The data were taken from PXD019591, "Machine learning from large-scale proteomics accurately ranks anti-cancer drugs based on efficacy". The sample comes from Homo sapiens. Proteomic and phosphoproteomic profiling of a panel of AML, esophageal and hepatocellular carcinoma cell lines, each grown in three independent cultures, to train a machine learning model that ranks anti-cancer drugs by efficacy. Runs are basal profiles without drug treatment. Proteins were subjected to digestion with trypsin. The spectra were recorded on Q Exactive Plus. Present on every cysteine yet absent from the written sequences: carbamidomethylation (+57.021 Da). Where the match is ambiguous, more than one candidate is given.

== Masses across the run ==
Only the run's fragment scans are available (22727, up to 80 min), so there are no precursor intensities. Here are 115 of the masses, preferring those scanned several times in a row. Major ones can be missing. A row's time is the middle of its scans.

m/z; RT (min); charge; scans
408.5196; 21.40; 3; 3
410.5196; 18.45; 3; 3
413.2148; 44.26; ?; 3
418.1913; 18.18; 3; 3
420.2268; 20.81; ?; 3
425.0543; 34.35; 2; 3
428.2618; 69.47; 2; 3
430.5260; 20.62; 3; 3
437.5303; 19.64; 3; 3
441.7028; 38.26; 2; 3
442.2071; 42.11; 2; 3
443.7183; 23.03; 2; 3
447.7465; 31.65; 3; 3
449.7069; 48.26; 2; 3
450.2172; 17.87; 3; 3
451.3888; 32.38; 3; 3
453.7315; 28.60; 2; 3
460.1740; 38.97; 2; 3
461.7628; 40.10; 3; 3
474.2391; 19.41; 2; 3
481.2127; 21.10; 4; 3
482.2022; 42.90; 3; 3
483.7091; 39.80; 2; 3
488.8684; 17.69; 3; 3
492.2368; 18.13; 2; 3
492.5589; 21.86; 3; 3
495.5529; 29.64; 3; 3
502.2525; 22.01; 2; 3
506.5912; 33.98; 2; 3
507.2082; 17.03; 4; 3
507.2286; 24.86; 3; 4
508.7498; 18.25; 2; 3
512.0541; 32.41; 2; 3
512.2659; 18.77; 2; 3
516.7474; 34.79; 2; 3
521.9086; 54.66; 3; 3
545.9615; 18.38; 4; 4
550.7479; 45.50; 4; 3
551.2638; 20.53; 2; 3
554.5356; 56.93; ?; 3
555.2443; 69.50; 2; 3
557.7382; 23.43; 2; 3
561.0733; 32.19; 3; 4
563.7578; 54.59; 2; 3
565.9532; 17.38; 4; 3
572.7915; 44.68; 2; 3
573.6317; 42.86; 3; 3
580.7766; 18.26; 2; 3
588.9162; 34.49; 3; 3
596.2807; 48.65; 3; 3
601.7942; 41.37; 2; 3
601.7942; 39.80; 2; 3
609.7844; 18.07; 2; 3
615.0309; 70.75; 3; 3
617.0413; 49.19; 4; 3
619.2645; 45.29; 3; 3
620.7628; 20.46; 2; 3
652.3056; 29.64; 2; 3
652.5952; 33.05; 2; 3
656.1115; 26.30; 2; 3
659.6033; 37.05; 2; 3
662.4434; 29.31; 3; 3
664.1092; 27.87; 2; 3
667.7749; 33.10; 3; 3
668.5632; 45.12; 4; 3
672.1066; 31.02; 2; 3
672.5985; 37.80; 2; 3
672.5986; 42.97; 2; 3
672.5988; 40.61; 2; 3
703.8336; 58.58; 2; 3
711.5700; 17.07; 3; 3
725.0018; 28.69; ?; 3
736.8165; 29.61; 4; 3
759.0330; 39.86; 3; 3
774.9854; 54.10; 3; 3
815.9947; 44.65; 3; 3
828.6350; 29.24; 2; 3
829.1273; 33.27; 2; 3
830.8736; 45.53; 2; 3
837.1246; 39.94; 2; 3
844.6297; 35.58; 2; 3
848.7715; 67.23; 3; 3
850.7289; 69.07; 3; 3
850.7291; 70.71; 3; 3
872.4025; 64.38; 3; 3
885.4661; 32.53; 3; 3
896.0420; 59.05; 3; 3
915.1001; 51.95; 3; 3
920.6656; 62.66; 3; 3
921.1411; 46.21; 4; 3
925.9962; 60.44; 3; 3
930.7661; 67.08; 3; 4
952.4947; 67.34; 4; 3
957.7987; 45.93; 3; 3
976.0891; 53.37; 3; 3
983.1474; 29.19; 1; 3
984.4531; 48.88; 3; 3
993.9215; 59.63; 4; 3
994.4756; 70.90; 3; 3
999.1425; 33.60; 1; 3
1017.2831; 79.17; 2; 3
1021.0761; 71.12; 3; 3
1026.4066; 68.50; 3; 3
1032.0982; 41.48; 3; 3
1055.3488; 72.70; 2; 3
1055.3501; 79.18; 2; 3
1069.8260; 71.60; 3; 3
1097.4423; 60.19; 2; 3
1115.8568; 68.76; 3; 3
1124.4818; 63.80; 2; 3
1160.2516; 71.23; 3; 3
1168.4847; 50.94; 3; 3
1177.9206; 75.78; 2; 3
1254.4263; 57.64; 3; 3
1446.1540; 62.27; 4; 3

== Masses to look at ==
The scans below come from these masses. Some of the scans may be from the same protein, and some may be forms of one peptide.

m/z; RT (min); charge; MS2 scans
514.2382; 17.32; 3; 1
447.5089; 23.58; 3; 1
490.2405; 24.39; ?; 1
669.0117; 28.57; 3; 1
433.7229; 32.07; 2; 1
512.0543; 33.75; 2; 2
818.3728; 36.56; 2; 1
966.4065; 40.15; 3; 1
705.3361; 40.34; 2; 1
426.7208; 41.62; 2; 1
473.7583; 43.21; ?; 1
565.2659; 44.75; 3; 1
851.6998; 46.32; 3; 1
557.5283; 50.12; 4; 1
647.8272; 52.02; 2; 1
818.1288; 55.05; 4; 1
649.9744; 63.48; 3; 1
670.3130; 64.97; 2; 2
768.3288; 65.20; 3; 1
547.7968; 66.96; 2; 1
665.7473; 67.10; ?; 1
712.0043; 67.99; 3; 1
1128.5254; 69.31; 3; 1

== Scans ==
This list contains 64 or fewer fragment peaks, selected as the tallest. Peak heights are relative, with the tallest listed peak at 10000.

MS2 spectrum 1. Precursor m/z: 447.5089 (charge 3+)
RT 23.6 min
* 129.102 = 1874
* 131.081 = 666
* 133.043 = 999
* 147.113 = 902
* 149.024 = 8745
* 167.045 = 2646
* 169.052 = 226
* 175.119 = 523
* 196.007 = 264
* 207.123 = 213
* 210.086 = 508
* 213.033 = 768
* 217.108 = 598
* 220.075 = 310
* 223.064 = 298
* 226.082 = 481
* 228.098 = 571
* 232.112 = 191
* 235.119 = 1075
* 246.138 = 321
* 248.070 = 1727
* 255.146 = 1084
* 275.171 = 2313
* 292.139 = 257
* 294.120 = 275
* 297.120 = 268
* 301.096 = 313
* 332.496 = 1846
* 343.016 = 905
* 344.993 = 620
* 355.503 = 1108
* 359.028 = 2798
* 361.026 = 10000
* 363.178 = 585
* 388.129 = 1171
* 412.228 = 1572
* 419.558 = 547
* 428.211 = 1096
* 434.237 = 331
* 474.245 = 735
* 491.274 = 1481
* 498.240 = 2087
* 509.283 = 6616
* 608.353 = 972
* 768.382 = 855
Peak assignments:
y(1) +K	147.113
y(3) +GA	275.171
y(4) +H	412.228
y(5) +P	509.283
y(5)^2+	255.146
y(6) +V	608.353
y(7) +C	768.382
y(8)^2+ +S	428.211
b(2) +SC	248.070
y(1)-H2O	129.102
y(10)-H3PO4^2+	498.240
b(4)-H3PO4	388.129
a(2)	220.075
PHG internal	292.139
PHGA internal	363.178
Imm-C(cam)	133.043
Proposed peptide: SCS[Phospho]ASCVPHGAK [0.95]
From: Isoform IB of Tyrosine-protein kinase ABL1 (ABL1, P00519-2) (or a close relative)

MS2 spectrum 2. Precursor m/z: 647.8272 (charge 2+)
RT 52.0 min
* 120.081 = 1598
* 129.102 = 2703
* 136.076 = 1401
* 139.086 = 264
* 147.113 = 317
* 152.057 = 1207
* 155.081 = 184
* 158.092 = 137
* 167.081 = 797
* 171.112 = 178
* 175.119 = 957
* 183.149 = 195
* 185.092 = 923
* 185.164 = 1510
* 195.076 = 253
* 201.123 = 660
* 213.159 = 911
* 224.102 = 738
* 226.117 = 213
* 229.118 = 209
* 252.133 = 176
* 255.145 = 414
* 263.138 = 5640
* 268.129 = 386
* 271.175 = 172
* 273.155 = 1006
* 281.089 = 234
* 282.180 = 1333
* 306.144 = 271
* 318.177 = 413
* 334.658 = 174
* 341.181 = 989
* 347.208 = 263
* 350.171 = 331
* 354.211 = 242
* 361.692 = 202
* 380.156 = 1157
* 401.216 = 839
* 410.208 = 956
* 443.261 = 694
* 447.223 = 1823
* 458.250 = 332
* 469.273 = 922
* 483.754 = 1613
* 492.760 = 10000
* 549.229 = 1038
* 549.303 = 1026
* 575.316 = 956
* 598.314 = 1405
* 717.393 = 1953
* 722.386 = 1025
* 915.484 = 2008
Peak assignments:
y(2) +PF	263.138
y(3) +S	350.171
y(4) +P	447.223
y(5) +K	575.316
y(7) +AA	717.393
y(9) +PT	915.484
y(9)^2+	458.250
b(2) +VL	213.159
b(3) +S[Phospho]	380.156
y(10)-H3PO4^2+	492.760
y(11)-H3PO4^2+	549.303
b(3)-H3PO4	282.180
a(2)	185.164
PS-H2O internal	167.081
PS internal	185.092
AAK internal	271.175
LS[Phospho] internal	281.089
PTAA internal	341.181
PTAAK internal	469.273
Imm-F	120.081
Proposed peptide: VLS[Phospho]PTAAKPSPF [0.99]
From: Serine/threonine-protein phosphatase 1 regulatory subunit 10 (PPP1R10, Q96QC0)

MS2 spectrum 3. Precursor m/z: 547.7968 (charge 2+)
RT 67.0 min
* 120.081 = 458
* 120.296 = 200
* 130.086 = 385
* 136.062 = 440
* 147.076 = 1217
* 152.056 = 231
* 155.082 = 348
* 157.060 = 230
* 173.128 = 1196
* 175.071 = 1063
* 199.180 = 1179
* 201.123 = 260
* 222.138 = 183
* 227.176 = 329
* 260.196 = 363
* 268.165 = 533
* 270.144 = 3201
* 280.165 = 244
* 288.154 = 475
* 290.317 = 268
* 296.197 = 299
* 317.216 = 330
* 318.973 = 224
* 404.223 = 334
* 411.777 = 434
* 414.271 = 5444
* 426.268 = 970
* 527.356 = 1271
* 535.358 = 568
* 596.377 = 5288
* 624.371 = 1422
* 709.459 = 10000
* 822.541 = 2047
Peak assignments:
y(2) +LK	260.196
y(3) +G	317.216
y(4) +P	414.271
y(5) +L	527.356
y(7)^2+ +LS[Phospho]	404.223
b(2) +SS	175.071
b(3) +L	288.154
y(1)-NH3	130.086
y(6)-H3PO4	596.377
y(7)-H3PO4	709.459
y(8)-H3PO4	822.541
y(8)-H3PO4^2+	411.777
b(2)-H2O	157.060
b(3)-H2O	270.144
a(2)	147.076
PG internal	155.082
SL-CO internal	173.128
LL-CO internal	199.180
SL internal	201.123
LL internal	227.176
LPG internal	268.165
Proposed peptide: SSLLS[Phospho]LPGLK [0.99]
From: TBC1 domain family member 10B (TBC1D10B, Q4KMP7)

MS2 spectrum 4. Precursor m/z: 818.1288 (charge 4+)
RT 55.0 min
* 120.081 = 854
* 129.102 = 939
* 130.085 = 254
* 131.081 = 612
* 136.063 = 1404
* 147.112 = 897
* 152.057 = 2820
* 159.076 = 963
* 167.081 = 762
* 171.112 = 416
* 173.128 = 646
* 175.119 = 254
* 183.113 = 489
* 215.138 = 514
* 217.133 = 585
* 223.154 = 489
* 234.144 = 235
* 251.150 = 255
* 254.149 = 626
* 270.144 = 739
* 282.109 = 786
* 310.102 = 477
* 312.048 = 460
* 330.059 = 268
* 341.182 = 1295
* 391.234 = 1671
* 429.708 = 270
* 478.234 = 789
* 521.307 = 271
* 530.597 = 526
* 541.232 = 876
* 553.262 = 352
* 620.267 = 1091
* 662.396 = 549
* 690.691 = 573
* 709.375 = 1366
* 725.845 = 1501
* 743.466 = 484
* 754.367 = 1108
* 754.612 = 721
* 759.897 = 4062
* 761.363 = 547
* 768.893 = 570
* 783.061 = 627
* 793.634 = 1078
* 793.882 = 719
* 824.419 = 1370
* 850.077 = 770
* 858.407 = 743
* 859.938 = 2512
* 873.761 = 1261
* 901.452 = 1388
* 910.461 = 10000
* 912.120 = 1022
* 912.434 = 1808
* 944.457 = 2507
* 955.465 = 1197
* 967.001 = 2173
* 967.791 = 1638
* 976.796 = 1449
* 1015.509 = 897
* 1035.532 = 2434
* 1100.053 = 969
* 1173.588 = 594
Peak assignments:
y(1) +K	147.112
y(3) +PF	391.234
y(13)^2+	709.375
y(14)^2+ +T	759.897
y(15)^2+ +E	824.419
y(16)^2+ +A	859.938
y(17)^2+ +T	910.461
y(18)^2+ +I	967.001
y(19)^2+ +H	1035.532
y(19)^3+	690.691
y(20)^2+ +E	1100.053
y(21)^2+ +F	1173.588
y(23)^3+ +SD	850.077
y(24)^3+ +A	873.761
y(26)^3+ +PD	944.457
b(2) +AS	159.076
y(1)-H2O	129.102
y(1)-NH3	130.085
y(17)-H2O^2+	901.452
b(3)-H2O	254.149
b(4)-H3PO4	341.182
b(6)-H3PO4	553.262
b(12)-H3PO4^2+	620.267
a(2)	131.081
prec-H3PO4^4+	793.634
IT internal	215.138
HI-CO internal	223.154
HI internal	251.150
Imm-F	120.081
prec-H3PO4^4+ isotope	793.882
Proposed peptide: ASLS[Phospho]PDASDFEHITAETPSRPLSSTSNPFK [0.90]; ASLSPDAS[Phospho]DFEHITAETPSRPLSSTSNPFK [0.05]
Localization is not certain.
From: Cytospin-B (SPECC1, Q5M775)

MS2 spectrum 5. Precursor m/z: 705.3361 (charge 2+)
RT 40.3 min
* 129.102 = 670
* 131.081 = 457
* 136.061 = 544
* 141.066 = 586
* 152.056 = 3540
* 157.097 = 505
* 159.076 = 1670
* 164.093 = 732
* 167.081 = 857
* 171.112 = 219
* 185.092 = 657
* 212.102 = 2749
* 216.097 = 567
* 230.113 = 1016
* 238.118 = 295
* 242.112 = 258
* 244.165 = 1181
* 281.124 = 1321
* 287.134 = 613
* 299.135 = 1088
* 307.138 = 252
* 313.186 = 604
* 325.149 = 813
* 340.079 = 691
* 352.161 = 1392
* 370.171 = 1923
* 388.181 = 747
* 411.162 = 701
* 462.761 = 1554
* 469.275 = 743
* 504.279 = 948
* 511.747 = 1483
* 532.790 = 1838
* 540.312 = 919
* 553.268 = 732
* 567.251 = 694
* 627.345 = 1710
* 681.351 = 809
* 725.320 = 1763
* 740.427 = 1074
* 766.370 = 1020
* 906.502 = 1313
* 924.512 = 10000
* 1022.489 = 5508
Peak assignments:
y(2) +PK	244.165
y(3) +S[Phospho]	411.162
y(5) +GV	567.251
y(7) +SA	725.320
y(10) +PSL	1022.489
y(10)^2+	511.747
b(2) +AS	159.076
b(3) +A	230.113
b(4) +G	287.134
b(5) +T	388.181
y(1)-H2O	129.102
y(3)-H3PO4	313.186
y(5)-H3PO4	469.275
y(6)-H3PO4	540.312
y(7)-H3PO4	627.345
y(8)-H3PO4	740.427
y(10)-H3PO4	924.512
y(10)-H3PO4^2+	462.761
y(11)-H2O^2+	553.268
b(2)-H2O	141.066
b(3)-H2O	212.102
b(5)-H2O	370.171
a(2)	131.081
GV internal	157.097
PS-H2O internal	167.081
PS internal	185.092
SAG internal	216.097
Proposed peptide: ASAGTPSLSAGVS[Phospho]PK [0.99]
From: Histone-lysine N-methyltransferase, H3 lysine-79 specific (DOT1L, Q8TEK3)

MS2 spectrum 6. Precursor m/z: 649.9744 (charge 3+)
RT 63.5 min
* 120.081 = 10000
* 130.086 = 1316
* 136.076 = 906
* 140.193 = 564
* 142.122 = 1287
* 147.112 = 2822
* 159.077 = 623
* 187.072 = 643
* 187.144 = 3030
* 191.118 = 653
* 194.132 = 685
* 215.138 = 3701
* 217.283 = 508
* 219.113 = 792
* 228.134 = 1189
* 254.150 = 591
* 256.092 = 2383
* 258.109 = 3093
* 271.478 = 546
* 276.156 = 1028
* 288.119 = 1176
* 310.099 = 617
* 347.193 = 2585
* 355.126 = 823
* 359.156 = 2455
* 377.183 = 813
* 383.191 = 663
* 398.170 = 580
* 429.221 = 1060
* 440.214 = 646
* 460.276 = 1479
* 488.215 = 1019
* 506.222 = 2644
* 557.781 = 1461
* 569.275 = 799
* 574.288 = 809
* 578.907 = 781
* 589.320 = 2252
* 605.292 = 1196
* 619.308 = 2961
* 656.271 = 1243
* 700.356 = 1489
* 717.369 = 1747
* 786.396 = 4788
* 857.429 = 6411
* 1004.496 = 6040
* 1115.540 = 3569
Peak assignments:
y(1) +K	147.112
y(2) +E	276.156
y(3) +A	347.193
y(4) +L	460.276
y(5) +E	589.320
y(6) +Q	717.369
b(2) +IT	215.138
b(6)	619.308
y(1)-NH3	130.086
y(7)-H3PO4	786.396
y(8)-H3PO4	857.429
y(8)-H3PO4^2+	429.221
y(9)-H3PO4	1004.496
b(3)-H2O	254.150
b(4)-H2O	383.191
a(2)	187.144
TG internal	159.077
GE internal	187.072
AF-CO internal	191.118
AF internal	219.113
VQ internal	228.134
QE internal	258.109
TGE internal	288.119
TGEA internal	359.156
Imm-F	120.081
Proposed peptide: ITGEAFVQFAS[Phospho]QELAEK [0.99]
From: Heterogeneous nuclear ribonucleoprotein F (HNRNPF, P52597)

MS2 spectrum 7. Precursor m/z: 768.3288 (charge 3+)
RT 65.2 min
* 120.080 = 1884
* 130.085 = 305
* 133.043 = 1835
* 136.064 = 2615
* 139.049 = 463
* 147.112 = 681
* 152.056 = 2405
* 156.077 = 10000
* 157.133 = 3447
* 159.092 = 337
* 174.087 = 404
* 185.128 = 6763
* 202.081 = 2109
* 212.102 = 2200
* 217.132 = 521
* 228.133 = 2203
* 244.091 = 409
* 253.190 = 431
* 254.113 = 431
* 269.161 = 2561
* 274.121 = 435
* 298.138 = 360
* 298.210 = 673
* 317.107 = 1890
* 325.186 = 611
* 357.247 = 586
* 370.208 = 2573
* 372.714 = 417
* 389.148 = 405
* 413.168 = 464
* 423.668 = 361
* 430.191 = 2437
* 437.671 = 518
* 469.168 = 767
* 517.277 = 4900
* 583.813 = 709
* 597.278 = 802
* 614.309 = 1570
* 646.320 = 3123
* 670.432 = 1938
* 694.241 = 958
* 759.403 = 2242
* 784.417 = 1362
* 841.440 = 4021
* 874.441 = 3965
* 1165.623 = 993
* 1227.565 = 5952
Peak assignments:
y(1) +H	156.077
y(2) +L	269.161
y(3) +T	370.208
y(4) +F	517.277
y(5) +E	646.320
y(6) +L	759.403
y(7) +D	874.441
b(2) +LA	185.128
b(3) +I	298.210
b(6) +NSD	614.309
a(2)	157.133
NS-CO internal	174.087
NS internal	202.081
IN internal	228.133
QD internal	244.091
LC internal	274.121
NSD internal	317.107
DLC internal	389.148
INSD internal	430.191
Imm-F	120.080
Imm-C(cam)	133.043
Proposed peptide: LAINSDLCCS[Phospho]SQDLEFTLH [0.60]; LAINSDLCCSS[Phospho]QDLEFTLH [0.35]
Localization is not certain.
From: Protein phosphatase 1 regulatory subunit 3D (PPP1R3D, O95685)

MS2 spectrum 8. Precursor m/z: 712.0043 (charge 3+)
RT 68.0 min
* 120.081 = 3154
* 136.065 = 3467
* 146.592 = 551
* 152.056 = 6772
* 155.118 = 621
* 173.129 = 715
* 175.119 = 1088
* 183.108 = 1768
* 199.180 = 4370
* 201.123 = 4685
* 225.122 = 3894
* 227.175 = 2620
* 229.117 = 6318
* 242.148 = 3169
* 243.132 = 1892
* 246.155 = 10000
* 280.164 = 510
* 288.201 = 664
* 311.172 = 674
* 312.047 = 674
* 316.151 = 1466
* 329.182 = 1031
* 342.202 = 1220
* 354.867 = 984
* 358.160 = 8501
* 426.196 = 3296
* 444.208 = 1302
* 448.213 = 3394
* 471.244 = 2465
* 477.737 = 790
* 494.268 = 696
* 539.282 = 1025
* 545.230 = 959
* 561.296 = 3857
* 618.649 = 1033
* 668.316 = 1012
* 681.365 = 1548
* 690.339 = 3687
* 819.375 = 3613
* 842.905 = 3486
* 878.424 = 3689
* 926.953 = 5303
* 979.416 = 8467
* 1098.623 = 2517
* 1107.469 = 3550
Peak assignments:
y(1) +R	175.119
y(2) +A	246.155
y(4) +SD	448.213
y(5) +L	561.296
y(6) +E	690.339
y(7) +E	819.375
y(8) +C	979.416
y(9) +Q	1107.469
b(2) +[Acetyl]-SL	243.132
b(3) +D	358.160
b(4) +I	471.244
y(9)-H2O^2+	545.230
b(2)-H2O	225.122
b(6)-H2O	668.316
SL-CO internal	173.129
SL internal	201.123
LD internal	229.117
IQ internal	242.148
IQS-H2O internal	311.172
SLD internal	316.151
IQS internal	329.182
LDI internal	342.202
DIQS internal	444.208
Proposed peptide: [Acetyl]-SLDIQSLDIQCEELSDAR [0.99]
From: Ribonuclease inhibitor (RNH1, P13489)

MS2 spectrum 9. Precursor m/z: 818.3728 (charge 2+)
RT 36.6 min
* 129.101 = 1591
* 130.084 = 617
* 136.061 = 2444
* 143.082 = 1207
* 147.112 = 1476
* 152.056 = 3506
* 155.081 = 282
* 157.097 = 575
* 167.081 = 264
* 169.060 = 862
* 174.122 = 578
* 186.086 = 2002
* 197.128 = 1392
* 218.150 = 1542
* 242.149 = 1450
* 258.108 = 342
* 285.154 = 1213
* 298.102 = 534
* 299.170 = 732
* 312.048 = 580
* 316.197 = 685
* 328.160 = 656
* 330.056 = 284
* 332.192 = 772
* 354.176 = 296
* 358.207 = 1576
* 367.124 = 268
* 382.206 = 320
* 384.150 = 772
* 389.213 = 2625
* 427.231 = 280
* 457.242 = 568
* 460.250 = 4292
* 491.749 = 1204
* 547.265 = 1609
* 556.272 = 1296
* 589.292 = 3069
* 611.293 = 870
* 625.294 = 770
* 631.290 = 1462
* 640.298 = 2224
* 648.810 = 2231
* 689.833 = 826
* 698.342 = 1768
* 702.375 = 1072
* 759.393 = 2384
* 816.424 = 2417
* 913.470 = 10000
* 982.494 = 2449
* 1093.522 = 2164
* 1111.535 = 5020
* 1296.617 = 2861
Peak assignments:
y(1) +K	147.112
y(2) +A	218.150
y(3) +N	332.192
y(4) +G	389.213
y(5) +A	460.250
y(6) +E	589.292
y(7) +L	702.375
y(8) +G	759.393
y(9) +G	816.424
y(10) +P	913.470
y(10)^2+	457.242
b(2) +AA	143.082
b(3) +V	242.149
b(4) +G	299.170
b(5) +Q	427.231
b(6) +E	556.272
y(1)-H2O	129.101
y(1)-NH3	130.084
y(11)-H3PO4	982.494
y(11)-H3PO4^2+	491.749
y(12)-H3PO4	1111.535
y(14)-H3PO4	1296.617
y(14)-H3PO4^2+	648.810
y(15)-H3PO4^2+	698.342
b(7)-H3PO4	625.294
PG internal	155.081
VG internal	157.097
GQ internal	186.086
QE internal	258.108
VGQ internal	285.154
Proposed peptide: AAVGQES[Phospho]PGGLEAGNAK [0.99]
From: Sister chromatid cohesion protein PDS5 homolog A (PDS5A, Q29RF7)

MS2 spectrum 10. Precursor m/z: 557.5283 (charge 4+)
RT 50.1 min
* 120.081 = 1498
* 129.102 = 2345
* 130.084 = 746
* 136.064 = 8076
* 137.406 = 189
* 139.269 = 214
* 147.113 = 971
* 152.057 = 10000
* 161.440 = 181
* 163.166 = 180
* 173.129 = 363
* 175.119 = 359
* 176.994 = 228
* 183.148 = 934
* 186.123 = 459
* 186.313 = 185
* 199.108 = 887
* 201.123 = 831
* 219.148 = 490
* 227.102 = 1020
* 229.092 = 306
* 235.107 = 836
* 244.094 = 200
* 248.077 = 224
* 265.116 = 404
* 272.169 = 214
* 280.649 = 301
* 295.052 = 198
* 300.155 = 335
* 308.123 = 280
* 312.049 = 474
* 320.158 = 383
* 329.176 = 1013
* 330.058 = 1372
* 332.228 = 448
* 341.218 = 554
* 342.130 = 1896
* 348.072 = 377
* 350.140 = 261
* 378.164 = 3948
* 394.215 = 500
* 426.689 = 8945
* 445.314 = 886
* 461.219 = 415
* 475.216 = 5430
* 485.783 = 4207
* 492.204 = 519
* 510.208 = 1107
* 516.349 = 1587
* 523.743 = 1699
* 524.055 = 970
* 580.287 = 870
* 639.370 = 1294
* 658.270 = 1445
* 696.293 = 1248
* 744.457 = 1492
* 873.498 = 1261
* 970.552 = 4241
Peak assignments:
y(1) +K	147.113
y(3) +GK	332.228
y(4) +L	445.314
y(5) +A	516.349
y(7) +DI	744.457
y(8) +E	873.498
y(9) +P	970.552
y(9)^2+	485.783
y(12)^2+ +PPI	639.370
b(4)	492.204
y(1)-H2O	129.102
y(1)-NH3	130.084
b(4)-H3PO4	394.215
b(6)-H3PO4	658.270
b(7)-H3PO4^2+	378.164
b(8)-H3PO4^2+	426.689
b(9)-H3PO4^2+	475.216
b(10)-H3PO4^2+	523.743
b(11)-H3PO4^2+	580.287
GK internal	186.123
PE-CO internal	199.108
PE internal	227.102
DIA internal	300.155
PED internal	342.130
Proposed peptide: GPRT[Phospho]PS[Phospho]PPPPIPEDIALGKK [0.99]
From: Zinc finger CCCH domain-containing protein 13 (ZC3H13, Q5T200)

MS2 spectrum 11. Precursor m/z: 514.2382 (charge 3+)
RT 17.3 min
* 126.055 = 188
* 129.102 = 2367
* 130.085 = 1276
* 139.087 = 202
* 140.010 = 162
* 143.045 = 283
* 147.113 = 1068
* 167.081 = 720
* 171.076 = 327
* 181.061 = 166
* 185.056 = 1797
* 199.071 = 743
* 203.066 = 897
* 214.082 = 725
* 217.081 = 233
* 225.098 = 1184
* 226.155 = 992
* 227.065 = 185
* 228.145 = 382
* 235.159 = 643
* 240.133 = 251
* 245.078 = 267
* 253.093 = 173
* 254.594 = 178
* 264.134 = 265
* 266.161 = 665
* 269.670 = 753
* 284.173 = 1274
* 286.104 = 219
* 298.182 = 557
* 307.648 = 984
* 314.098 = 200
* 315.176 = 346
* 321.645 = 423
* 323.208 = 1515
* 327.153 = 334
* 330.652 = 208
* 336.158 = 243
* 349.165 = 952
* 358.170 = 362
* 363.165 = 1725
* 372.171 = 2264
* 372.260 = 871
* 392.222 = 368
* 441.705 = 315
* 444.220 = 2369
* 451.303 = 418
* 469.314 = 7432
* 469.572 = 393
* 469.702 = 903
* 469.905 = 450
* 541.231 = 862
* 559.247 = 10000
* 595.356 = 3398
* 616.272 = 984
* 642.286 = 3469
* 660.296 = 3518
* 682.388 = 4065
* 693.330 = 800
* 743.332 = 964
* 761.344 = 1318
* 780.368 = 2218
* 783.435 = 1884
Peak assignments:
y(1) +K	147.113
y(3) +PK	372.260
y(4) +P	469.314
y(4)^2+	235.159
y(6) +GS[Phospho]	693.330
y(7) +S	780.368
b(2) +RA	228.145
b(3) +S	315.176
b(4) +E	444.220
b(5) +D	559.247
b(6) +T	660.296
b(6)^2+	330.652
b(7) +T	761.344
y(1)-H2O	129.102
y(1)-NH3	130.085
y(4)-H2O	451.303
y(5)-H3PO4^2+	269.670
y(6)-H3PO4	595.356
y(6)-H3PO4^2+	298.182
y(7)-H3PO4	682.388
y(8)-H3PO4	783.435
y(8)-H3PO4^2+	392.222
b(5)-H2O	541.231
b(6)-H2O	642.286
b(6)-H2O^2+	321.645
b(7)-H2O	743.332
b(7)-H2O^2+	372.171
SE-H2O internal	199.071
SE internal	217.081
PK internal	226.155
ED-H2O internal	227.065
ED internal	245.078
PPK internal	323.208
Proposed peptide: RASEDTTSGS[Phospho]PPKK [0.99]
From: Apoptosis inhibitor 5 (API5, Q9BZZ5)

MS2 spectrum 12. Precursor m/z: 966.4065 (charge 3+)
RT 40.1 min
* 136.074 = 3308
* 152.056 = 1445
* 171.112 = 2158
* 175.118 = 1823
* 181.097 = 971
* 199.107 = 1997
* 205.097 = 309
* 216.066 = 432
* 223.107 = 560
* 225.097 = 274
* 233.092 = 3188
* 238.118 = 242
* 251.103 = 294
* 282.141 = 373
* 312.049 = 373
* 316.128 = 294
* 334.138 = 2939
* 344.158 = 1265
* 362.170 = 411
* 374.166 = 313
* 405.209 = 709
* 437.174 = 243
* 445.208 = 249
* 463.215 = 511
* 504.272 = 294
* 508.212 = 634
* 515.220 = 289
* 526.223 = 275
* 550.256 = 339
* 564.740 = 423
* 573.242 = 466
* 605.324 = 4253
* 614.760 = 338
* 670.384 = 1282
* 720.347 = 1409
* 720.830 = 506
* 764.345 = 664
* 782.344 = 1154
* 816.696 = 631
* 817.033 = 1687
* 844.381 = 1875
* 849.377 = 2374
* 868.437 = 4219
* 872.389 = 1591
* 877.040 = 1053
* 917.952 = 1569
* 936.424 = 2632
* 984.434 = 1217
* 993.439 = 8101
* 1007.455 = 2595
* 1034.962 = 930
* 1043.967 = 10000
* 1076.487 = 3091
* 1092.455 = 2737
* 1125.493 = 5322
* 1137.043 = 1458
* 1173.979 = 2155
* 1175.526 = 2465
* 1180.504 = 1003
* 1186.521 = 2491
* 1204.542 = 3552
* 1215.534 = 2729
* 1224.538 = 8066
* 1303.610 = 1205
Peak assignments:
y(1) +R	175.118
y(3) +TE	405.209
y(4) +V	504.272
y(5) +T	605.324
y(6) +D	720.347
y(8) +SE	936.424
y(9) +A	1007.455
b(2) +YS	251.103
b(5) +TPT	550.256
y(10)-H3PO4	1076.487
y(11)-H3PO4	1204.542
y(12)-H3PO4	1303.610
y(13)-H3PO4^2+	720.830
y(14)-H3PO4^2+	764.345
y(16)-H3PO4^2+	872.389
y(19)-H3PO4^2+	993.439
y(20)-H3PO4^2+	1043.967
y(23)-H3PO4^2+	1224.538
b(2)-H2O	233.092
b(3)-H2O	334.138
b(11)-H2O	1125.493
a(2)	223.107
TP-CO internal	171.112
TP-H2O internal	181.097
TP internal	199.107
SH internal	225.097
TGGQ internal	344.158
PTY internal	362.170
TPTY internal	463.215
Imm-Y	136.074
Proposed peptide: YSTPTYTGGQSESHVQS[Phospho]ASEDTVTER [0.99]
From: tRNA (guanine(27)-N(2))-dimethyltransferase (TRMT1L, Q7Z2T5)

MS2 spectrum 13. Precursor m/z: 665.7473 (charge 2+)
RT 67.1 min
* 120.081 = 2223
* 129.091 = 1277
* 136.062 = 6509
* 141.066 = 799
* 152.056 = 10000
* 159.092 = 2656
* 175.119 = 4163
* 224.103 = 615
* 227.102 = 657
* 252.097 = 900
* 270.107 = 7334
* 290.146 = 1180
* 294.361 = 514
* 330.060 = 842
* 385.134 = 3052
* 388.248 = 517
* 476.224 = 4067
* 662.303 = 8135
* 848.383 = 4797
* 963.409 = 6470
Peak assignments:
y(1) +R	175.119
y(2) +D	290.146
y(3) +W	476.224
y(4) +W	662.303
y(5) +W	848.383
y(6) +D	963.409
b(2)-H3PO4	141.066
b(3)-H3PO4	270.107
b(4)-H3PO4	385.134
Imm-W	159.092
Proposed peptide: S[Phospho]AEDWWWDR [0.99]
From: F-box/LRR-repeat protein 6 (FBXL6, Q8N531)

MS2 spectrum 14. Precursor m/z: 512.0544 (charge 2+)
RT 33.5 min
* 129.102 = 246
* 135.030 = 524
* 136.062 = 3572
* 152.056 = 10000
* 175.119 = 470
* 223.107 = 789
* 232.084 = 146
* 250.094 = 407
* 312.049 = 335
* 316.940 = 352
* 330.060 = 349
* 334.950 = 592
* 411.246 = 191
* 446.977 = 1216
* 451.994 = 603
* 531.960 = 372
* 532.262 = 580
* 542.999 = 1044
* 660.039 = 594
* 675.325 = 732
Peak assignments: nothing assigned
Proposed peptide: no confident match

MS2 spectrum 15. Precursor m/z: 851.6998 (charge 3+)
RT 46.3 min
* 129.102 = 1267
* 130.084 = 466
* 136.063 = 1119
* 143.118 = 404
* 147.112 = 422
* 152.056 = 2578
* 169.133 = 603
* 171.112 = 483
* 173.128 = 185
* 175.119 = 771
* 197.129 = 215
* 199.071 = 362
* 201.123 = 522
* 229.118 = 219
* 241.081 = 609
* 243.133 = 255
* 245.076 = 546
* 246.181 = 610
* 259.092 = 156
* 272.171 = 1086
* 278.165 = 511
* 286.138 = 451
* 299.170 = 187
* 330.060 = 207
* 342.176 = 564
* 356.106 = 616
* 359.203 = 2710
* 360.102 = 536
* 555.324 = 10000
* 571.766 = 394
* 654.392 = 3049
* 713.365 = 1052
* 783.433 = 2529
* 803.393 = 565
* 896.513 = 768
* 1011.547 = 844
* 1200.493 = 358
Peak assignments:
y(1) +R	175.119
y(3) +PS	359.203
y(5) +PV	555.324
y(5)^2+	278.165
y(6) +V	654.392
y(7) +E	783.433
y(8) +L	896.513
y(9) +D	1011.547
b(2) +VA	171.112
b(3) +D	286.138
y(3)-NH3	342.176
b(12)-H3PO4	1200.493
a(2)	143.118
VP-CO internal	169.133
VP internal	197.129
DL-CO internal	201.123
DL internal	229.118
EE-H2O internal	241.081
LE internal	243.133
ED internal	245.076
EE internal	259.092
DED internal	360.102
Proposed peptide: VADAKGDSES[Phospho]EEDEDLEVPVPSR [0.45]; VADAKGDS[Phospho]ESEEDEDLEVPVPSR [0.45]
Localization is not certain.
From: cAMP-dependent protein kinase type II-alpha regulatory subunit (PRKAR2A, P13861)

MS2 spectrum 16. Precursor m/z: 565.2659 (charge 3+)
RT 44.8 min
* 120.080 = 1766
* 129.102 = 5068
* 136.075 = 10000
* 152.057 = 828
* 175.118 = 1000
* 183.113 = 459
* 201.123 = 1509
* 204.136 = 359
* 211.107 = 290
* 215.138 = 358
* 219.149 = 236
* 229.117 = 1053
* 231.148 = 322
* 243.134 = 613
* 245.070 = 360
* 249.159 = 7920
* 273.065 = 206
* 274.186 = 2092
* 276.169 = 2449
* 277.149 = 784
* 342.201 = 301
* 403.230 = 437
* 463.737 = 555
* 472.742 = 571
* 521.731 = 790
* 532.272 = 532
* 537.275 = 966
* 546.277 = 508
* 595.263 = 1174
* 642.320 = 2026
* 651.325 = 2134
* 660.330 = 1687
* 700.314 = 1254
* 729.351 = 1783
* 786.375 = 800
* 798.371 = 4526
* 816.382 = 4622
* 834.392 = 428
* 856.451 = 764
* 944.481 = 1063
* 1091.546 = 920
Peak assignments:
y(1) +R	175.118
y(2) +V	274.186
y(3) +E	403.230
y(4) +E	532.272
y(5) +Q	660.330
y(8)^2+ +KSS[Phospho]	521.731
y(9)^2+ +F	595.263
y(5)-H2O	642.320
y(6)-H3PO4	729.351
y(7)-H3PO4	816.382
y(8)-H3PO4	944.481
y(8)-H3PO4^2+	472.742
y(9)-H3PO4	1091.546
y(9)-H3PO4^2+	546.277
y(11)-H2O^2+	700.314
a(2)	249.159
EV-CO internal	201.123
EV-H2O internal	211.107
IE-CO internal	215.138
EV internal	229.117
IE internal	243.134
FK internal	276.169
IEV internal	342.201
Imm-F	120.080
Imm-Y	136.075
Proposed peptide: YIEVFKSS[Phospho]QEEVR [0.85]; YIEVFKS[Phospho]SQEEVR [0.10]
Localization is not certain.
From: Heterogeneous nuclear ribonucleoprotein F (HNRNPF, P52597)

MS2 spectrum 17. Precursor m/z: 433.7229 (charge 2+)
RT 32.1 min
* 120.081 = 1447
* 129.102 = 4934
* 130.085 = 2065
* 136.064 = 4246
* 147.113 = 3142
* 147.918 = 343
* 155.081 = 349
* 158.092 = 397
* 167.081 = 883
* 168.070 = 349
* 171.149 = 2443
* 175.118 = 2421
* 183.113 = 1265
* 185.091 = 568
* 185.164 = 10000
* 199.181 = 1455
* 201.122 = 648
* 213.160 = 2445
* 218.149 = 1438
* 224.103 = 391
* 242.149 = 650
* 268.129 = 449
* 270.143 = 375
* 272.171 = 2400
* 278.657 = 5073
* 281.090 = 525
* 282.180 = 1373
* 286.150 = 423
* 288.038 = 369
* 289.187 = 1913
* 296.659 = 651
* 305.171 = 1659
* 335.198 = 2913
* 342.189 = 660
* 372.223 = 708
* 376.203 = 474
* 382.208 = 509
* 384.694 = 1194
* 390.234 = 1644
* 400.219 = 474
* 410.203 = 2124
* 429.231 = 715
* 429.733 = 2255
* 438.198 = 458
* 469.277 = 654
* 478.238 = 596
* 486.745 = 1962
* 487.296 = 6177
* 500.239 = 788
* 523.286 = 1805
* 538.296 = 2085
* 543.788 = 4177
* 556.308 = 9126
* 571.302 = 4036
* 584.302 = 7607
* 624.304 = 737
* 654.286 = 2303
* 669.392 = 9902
Against scan 2, the neutral mass is about 428.21 Da lighter. Recurring here: scan 2's b(2). Shifted by that mass: scan 2's y(5) to 147.113 (y(1) here), y(7) to 289.187 (y(3) here).
Peak assignments:
y(1) +K	147.113
y(2) +A	218.149
y(3) +A	289.187
y(4) +T	390.234
y(6) +S[Phospho]P	654.286
b(2) +VL	213.160
y(1)-H2O	129.102
y(1)-NH3	130.085
y(2)-NH3	201.122
y(4)-H2O	372.223
y(5)-H2O	469.277
y(6)-H3PO4	556.308
y(6)-H3PO4^2+	278.657
y(7)-H3PO4	669.392
y(7)-H3PO4^2+	335.198
b(3)-H3PO4	282.180
a(2)	185.164
PTA internal	270.143
LS[Phospho] internal	281.090
Proposed peptide: VLS[Phospho]PTAAK [0.99]
From: Serine/threonine-protein phosphatase 1 regulatory subunit 10 (PPP1R10, Q96QC0)

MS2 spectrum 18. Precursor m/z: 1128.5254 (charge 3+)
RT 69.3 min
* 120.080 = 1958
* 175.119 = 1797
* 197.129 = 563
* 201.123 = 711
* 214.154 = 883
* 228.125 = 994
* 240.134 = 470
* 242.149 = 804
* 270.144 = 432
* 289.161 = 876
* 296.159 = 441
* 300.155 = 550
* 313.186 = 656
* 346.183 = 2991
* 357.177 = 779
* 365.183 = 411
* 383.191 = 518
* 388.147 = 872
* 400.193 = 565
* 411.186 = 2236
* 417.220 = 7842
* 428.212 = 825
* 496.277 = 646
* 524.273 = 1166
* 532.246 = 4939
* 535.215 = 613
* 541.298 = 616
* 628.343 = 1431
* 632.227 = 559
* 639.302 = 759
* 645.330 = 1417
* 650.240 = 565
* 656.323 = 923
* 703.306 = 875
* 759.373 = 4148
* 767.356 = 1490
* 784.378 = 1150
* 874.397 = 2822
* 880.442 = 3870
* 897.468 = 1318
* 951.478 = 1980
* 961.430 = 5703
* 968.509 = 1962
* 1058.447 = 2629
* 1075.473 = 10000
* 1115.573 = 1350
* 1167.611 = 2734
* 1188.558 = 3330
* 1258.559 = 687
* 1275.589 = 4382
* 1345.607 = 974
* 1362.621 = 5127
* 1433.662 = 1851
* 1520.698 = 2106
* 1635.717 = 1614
Peak assignments:
y(1) +R	175.119
y(2) +N	289.161
y(3) +G	346.183
y(4) +A	417.220
y(5) +D	532.246
y(6) +L	645.330
y(7) +N	759.373
y(8) +D	874.397
y(9) +S	961.430
y(10) +N	1075.473
y(11) +L	1188.558
y(12) +S	1275.589
y(13) +S	1362.621
y(14) +A	1433.662
y(15) +S	1520.698
y(16) +D	1635.717
b(2) +QL	242.149
b(3) +A	313.186
b(4) +D	428.212
b(5) +L	541.298
b(7) +EN	784.378
b(8) +L	897.468
b(9) +A	968.509
b(10) +F	1115.573
y(4)-NH3	400.193
y(10)-NH3	1058.447
y(12)-NH3	1258.559
y(13)-NH3	1345.607
b(3)-NH3	296.159
b(4)-NH3	411.186
b(5)-NH3	524.273
b(7)-NH3	767.356
b(8)-NH3	880.442
b(9)-NH3	951.478
a(2)	214.154
VT internal	201.123
LAD internal	300.155
LEN internal	357.177
TDGN internal	388.147
Imm-F	120.080
Proposed peptide: QLADLENLAFVTDGNFDSASSLNSDNLDAGNR [0.99]
From: tRNA (guanine(27)-N(2))-dimethyltransferase (TRMT1L, Q7Z2T5)

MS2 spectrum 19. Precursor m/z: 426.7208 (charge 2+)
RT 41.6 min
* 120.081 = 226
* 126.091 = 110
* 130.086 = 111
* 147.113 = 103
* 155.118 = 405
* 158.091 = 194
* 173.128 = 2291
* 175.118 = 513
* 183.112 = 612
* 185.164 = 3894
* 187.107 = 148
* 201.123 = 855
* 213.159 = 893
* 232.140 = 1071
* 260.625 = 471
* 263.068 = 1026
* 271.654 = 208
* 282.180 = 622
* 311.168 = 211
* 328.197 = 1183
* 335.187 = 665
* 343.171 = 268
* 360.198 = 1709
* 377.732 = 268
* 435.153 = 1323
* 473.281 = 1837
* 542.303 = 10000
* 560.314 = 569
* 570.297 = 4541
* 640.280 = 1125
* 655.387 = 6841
Peak assignments:
y(1) +R	175.118
y(2) +G	232.140
y(3) +Q	360.198
y(4) +L	473.281
y(5) +S[Phospho]	640.280
b(2) +VL	213.159
y(1)-NH3	158.091
y(3)-NH3	343.171
y(5)-H3PO4	542.303
y(5)-H3PO4^2+	271.654
y(6)-H3PO4	655.387
y(6)-H3PO4^2+	328.197
b(3)-H3PO4	282.180
a(2)	185.164
prec-H3PO4^2+	377.732
Proposed peptide: VLS[Phospho]LQGR [0.90]; VIS[Phospho]IANR [0.10]
The evidence is split between these peptides.
From: Ubiquitin carboxyl-terminal hydrolase MINDY-1 (MINDY1, Q8N5J2)

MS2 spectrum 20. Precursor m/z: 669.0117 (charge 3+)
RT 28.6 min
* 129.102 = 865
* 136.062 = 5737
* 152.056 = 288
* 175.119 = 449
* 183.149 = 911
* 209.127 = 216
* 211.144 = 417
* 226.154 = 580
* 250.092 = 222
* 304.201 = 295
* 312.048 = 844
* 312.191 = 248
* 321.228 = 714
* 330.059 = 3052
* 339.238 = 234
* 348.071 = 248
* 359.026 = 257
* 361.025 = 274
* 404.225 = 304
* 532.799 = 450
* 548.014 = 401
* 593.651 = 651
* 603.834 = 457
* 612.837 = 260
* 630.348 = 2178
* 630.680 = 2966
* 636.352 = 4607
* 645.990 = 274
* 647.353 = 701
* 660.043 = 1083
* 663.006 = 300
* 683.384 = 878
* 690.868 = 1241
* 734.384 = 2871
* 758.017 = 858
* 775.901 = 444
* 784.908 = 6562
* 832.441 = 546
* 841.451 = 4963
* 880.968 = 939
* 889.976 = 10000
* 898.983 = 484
Peak assignments:
y(1) +R	175.119
y(3) +TQ	404.225
b(2) +KP	226.154
b(3) +L	339.238
b(12)^2+	612.837
y(9)-H3PO4^2+	532.799
y(12)-H3PO4^2+	647.353
y(13)-H3PO4^2+	690.868
y(14)-H3PO4^2+	734.384
y(15)-H3PO4^2+	784.908
y(16)-H3PO4^2+	841.451
y(17)-H3PO4^2+	889.976
b(2)-NH3	209.127
b(3)-H2O	321.228
b(12)-H2O^2+	603.834
prec-H3PO4^3+	636.352
prec-H2O^3+	663.006
PL-CO internal	183.149
PL internal	211.144
PLT internal	312.191
Proposed peptide: KPLTSSSAAPQRPIS[Phospho]TQR [0.95]
From: Microtubule-associated protein RP/EB family member 1 (MAPRE1, Q15691)

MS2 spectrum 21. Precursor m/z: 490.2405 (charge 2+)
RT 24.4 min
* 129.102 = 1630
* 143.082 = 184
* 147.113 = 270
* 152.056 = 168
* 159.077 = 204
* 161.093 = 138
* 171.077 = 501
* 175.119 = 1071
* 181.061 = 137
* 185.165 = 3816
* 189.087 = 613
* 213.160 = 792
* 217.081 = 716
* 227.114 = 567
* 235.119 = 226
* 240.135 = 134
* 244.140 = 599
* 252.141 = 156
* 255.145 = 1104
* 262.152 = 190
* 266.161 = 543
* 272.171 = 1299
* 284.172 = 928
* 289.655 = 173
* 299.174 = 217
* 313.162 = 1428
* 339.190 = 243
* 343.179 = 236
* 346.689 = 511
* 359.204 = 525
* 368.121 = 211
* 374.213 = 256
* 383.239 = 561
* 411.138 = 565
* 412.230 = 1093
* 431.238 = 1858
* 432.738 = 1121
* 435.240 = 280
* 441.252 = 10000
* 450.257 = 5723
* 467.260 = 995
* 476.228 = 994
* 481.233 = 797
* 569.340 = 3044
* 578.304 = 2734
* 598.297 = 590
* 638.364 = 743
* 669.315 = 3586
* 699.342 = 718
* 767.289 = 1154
Peak assignments:
y(1) +R	175.119
y(2) +P	272.171
y(3) +S	359.204
y(5) +PL	569.340
b(2) +SR	244.140
b(3) +S[Phospho]	411.138
y(2)-NH3	255.145
y(6)-H3PO4	638.364
b(2)-NH3	227.114
b(3)-H3PO4	313.162
b(5)-H3PO4^2+	262.152
prec-H3PO4^2+	441.252
prec-H2O^2+	481.233
Proposed peptide: SRS[Phospho]PLSPR [0.99]
From: Non-structural maintenance of chromosomes element 4 homolog A (NSMCE4A, Q9NXX6)

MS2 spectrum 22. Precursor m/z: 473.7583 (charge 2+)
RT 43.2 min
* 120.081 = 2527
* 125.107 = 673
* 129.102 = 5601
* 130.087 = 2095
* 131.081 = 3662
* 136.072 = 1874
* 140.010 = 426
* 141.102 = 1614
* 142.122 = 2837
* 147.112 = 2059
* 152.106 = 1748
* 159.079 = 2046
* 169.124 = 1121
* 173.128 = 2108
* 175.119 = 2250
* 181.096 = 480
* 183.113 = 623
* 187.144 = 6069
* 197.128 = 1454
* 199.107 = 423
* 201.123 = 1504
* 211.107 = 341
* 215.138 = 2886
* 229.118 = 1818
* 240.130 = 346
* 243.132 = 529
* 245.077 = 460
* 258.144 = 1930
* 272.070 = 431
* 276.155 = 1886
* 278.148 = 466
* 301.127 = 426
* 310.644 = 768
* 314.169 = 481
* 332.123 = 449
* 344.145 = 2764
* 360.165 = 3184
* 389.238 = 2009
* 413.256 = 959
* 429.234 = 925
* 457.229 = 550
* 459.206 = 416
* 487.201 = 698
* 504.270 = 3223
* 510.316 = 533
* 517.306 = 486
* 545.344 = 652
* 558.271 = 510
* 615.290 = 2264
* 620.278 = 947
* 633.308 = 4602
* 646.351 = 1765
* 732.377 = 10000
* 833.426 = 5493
Peak assignments:
y(1) +K	147.112
y(2) +E	276.155
y(3) +L	389.238
y(4) +D	504.270
y(5) +E	633.308
y(6) +V	732.377
y(7) +T	833.426
b(2) +LT	215.138
b(5) +VED	558.271
y(1)-H2O	129.102
y(1)-NH3	130.087
y(2)-H2O	258.144
y(5)-H2O	615.290
b(2)-H2O	197.128
a(2)	187.144
TV-CO internal	173.128
TV-H2O internal	183.113
TV internal	201.123
VE-H2O internal	211.107
VE internal	229.118
LE internal	243.132
ED internal	245.077
VED internal	344.145
VEDL internal	457.229
EDLE internal	487.201
Proposed peptide: LTVEDLEK [0.99]
From: Microtubule-associated protein RP/EB family member 1 (MAPRE1, Q15691)

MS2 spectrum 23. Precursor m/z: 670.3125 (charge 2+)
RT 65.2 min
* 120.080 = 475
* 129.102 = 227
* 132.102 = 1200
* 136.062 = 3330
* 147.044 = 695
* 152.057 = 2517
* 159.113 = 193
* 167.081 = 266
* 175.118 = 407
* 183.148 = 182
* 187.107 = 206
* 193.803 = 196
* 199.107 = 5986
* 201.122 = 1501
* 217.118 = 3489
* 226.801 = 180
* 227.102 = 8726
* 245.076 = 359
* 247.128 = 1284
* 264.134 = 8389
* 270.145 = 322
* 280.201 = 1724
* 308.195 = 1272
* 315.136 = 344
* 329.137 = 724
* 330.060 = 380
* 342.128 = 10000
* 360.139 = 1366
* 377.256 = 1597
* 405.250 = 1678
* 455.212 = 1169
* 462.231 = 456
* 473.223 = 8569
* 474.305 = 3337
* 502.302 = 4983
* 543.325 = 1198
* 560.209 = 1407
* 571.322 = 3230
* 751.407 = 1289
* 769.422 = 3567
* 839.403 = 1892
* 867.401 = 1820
Peak assignments:
y(1) +I	132.102
y(2) +D	247.128
y(4) +PE	473.223
b(2) +TP	199.107
b(5) +S[Phospho]PP	560.209
b(8) +PPI	867.401
y(4)-H2O	455.212
b(5)-H3PO4	462.231
b(8)-H3PO4	769.422
a(8)	839.403
PPI internal	308.195
PED internal	342.128
PPPI internal	405.250
PPPPI internal	502.302
Proposed peptide: TPS[Phospho]PPPPIPEDI [0.85]
From: Zinc finger CCCH domain-containing protein 13 (ZC3H13, Q5T200)

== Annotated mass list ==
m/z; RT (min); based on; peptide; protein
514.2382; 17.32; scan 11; RASEDTTSGS[Phospho]PPKK; API5
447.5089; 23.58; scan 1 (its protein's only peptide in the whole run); SCS[Phospho]ASCVPHGAK; ABL1 (or a close relative) (rests on one peptide)
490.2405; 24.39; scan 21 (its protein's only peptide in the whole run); SRS[Phospho]PLSPR; NSMCE4A (rests on one peptide)
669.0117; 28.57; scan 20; KPLTSSSAAPQRPIS[Phospho]TQR; MAPRE1
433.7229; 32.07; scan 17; VLS[Phospho]PTAAK; PPP1R10
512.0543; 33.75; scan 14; unknown; -
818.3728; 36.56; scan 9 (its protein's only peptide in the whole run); AAVGQES[Phospho]PGGLEAGNAK; PDS5A (rests on one peptide)
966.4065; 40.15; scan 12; YSTPTYTGGQSESHVQS[Phospho]ASEDTVTER; TRMT1L
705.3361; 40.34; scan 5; ASAGTPSLSAGVS[Phospho]PK; DOT1L
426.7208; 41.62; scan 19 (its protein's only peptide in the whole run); VLS[Phospho]LQGR; MINDY1 (rests on one peptide)
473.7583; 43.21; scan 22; LTVEDLEK; MAPRE1
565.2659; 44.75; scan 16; YIEVFKSS[Phospho]QEEVR (site uncertain); HNRNPF
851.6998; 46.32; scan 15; VADAKGDSES[Phospho]EEDEDLEVPVPSR (site uncertain); PRKAR2A
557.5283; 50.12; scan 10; GPRT[Phospho]PS[Phospho]PPPPIPEDIALGKK; ZC3H13
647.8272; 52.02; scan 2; VLS[Phospho]PTAAKPSPF; PPP1R10
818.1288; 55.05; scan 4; ASLS[Phospho]PDASDFEHITAETPSRPLSSTSNPFK (site uncertain); SPECC1
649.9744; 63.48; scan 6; ITGEAFVQFAS[Phospho]QELAEK; HNRNPF
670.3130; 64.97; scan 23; TPS[Phospho]PPPPIPEDI; ZC3H13
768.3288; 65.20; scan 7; LAINSDLCCS[Phospho]SQDLEFTLH (site uncertain); PPP1R3D
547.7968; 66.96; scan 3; SSLLS[Phospho]LPGLK; TBC1D10B
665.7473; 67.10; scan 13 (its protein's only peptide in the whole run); S[Phospho]AEDWWWDR; FBXL6 (rests on one peptide)
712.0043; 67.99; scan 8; [Acetyl]-SLDIQSLDIQCEELSDAR; RNH1
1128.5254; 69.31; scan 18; QLADLENLAFVTDGNFDSASSLNSDNLDAGNR; TRMT1L

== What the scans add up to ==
- Scans 2 and 17: 2 peptides of Serine/threonine-protein phosphatase 1 regulatory subunit 10 (PPP1R10, Q96QC0). These scans cover residues 311-322 of its 940 residues.
- Scans 6 and 16: 2 peptides of Heterogeneous nuclear ribonucleoprotein F (HNRNPF, P52597). These scans cover residues 151-167 and 180-192 of its 415 residues.
- Scans 10 and 23: 2 peptides of Zinc finger CCCH domain-containing protein 13 (ZC3H13, Q5T200). These scans cover residues 260-279 of its 1668 residues.
- Scans 12 and 18: 2 peptides of tRNA (guanine(27)-N(2))-dimethyltransferase (TRMT1L, Q7Z2T5). These scans cover residues 87-118 and 691-716 of its 733 residues.
- Scans 20 and 22: 2 peptides of Microtubule-associated protein RP/EB family member 1 (MAPRE1, Q15691). These scans cover residues 151-168 and 205-212 of its 268 residues.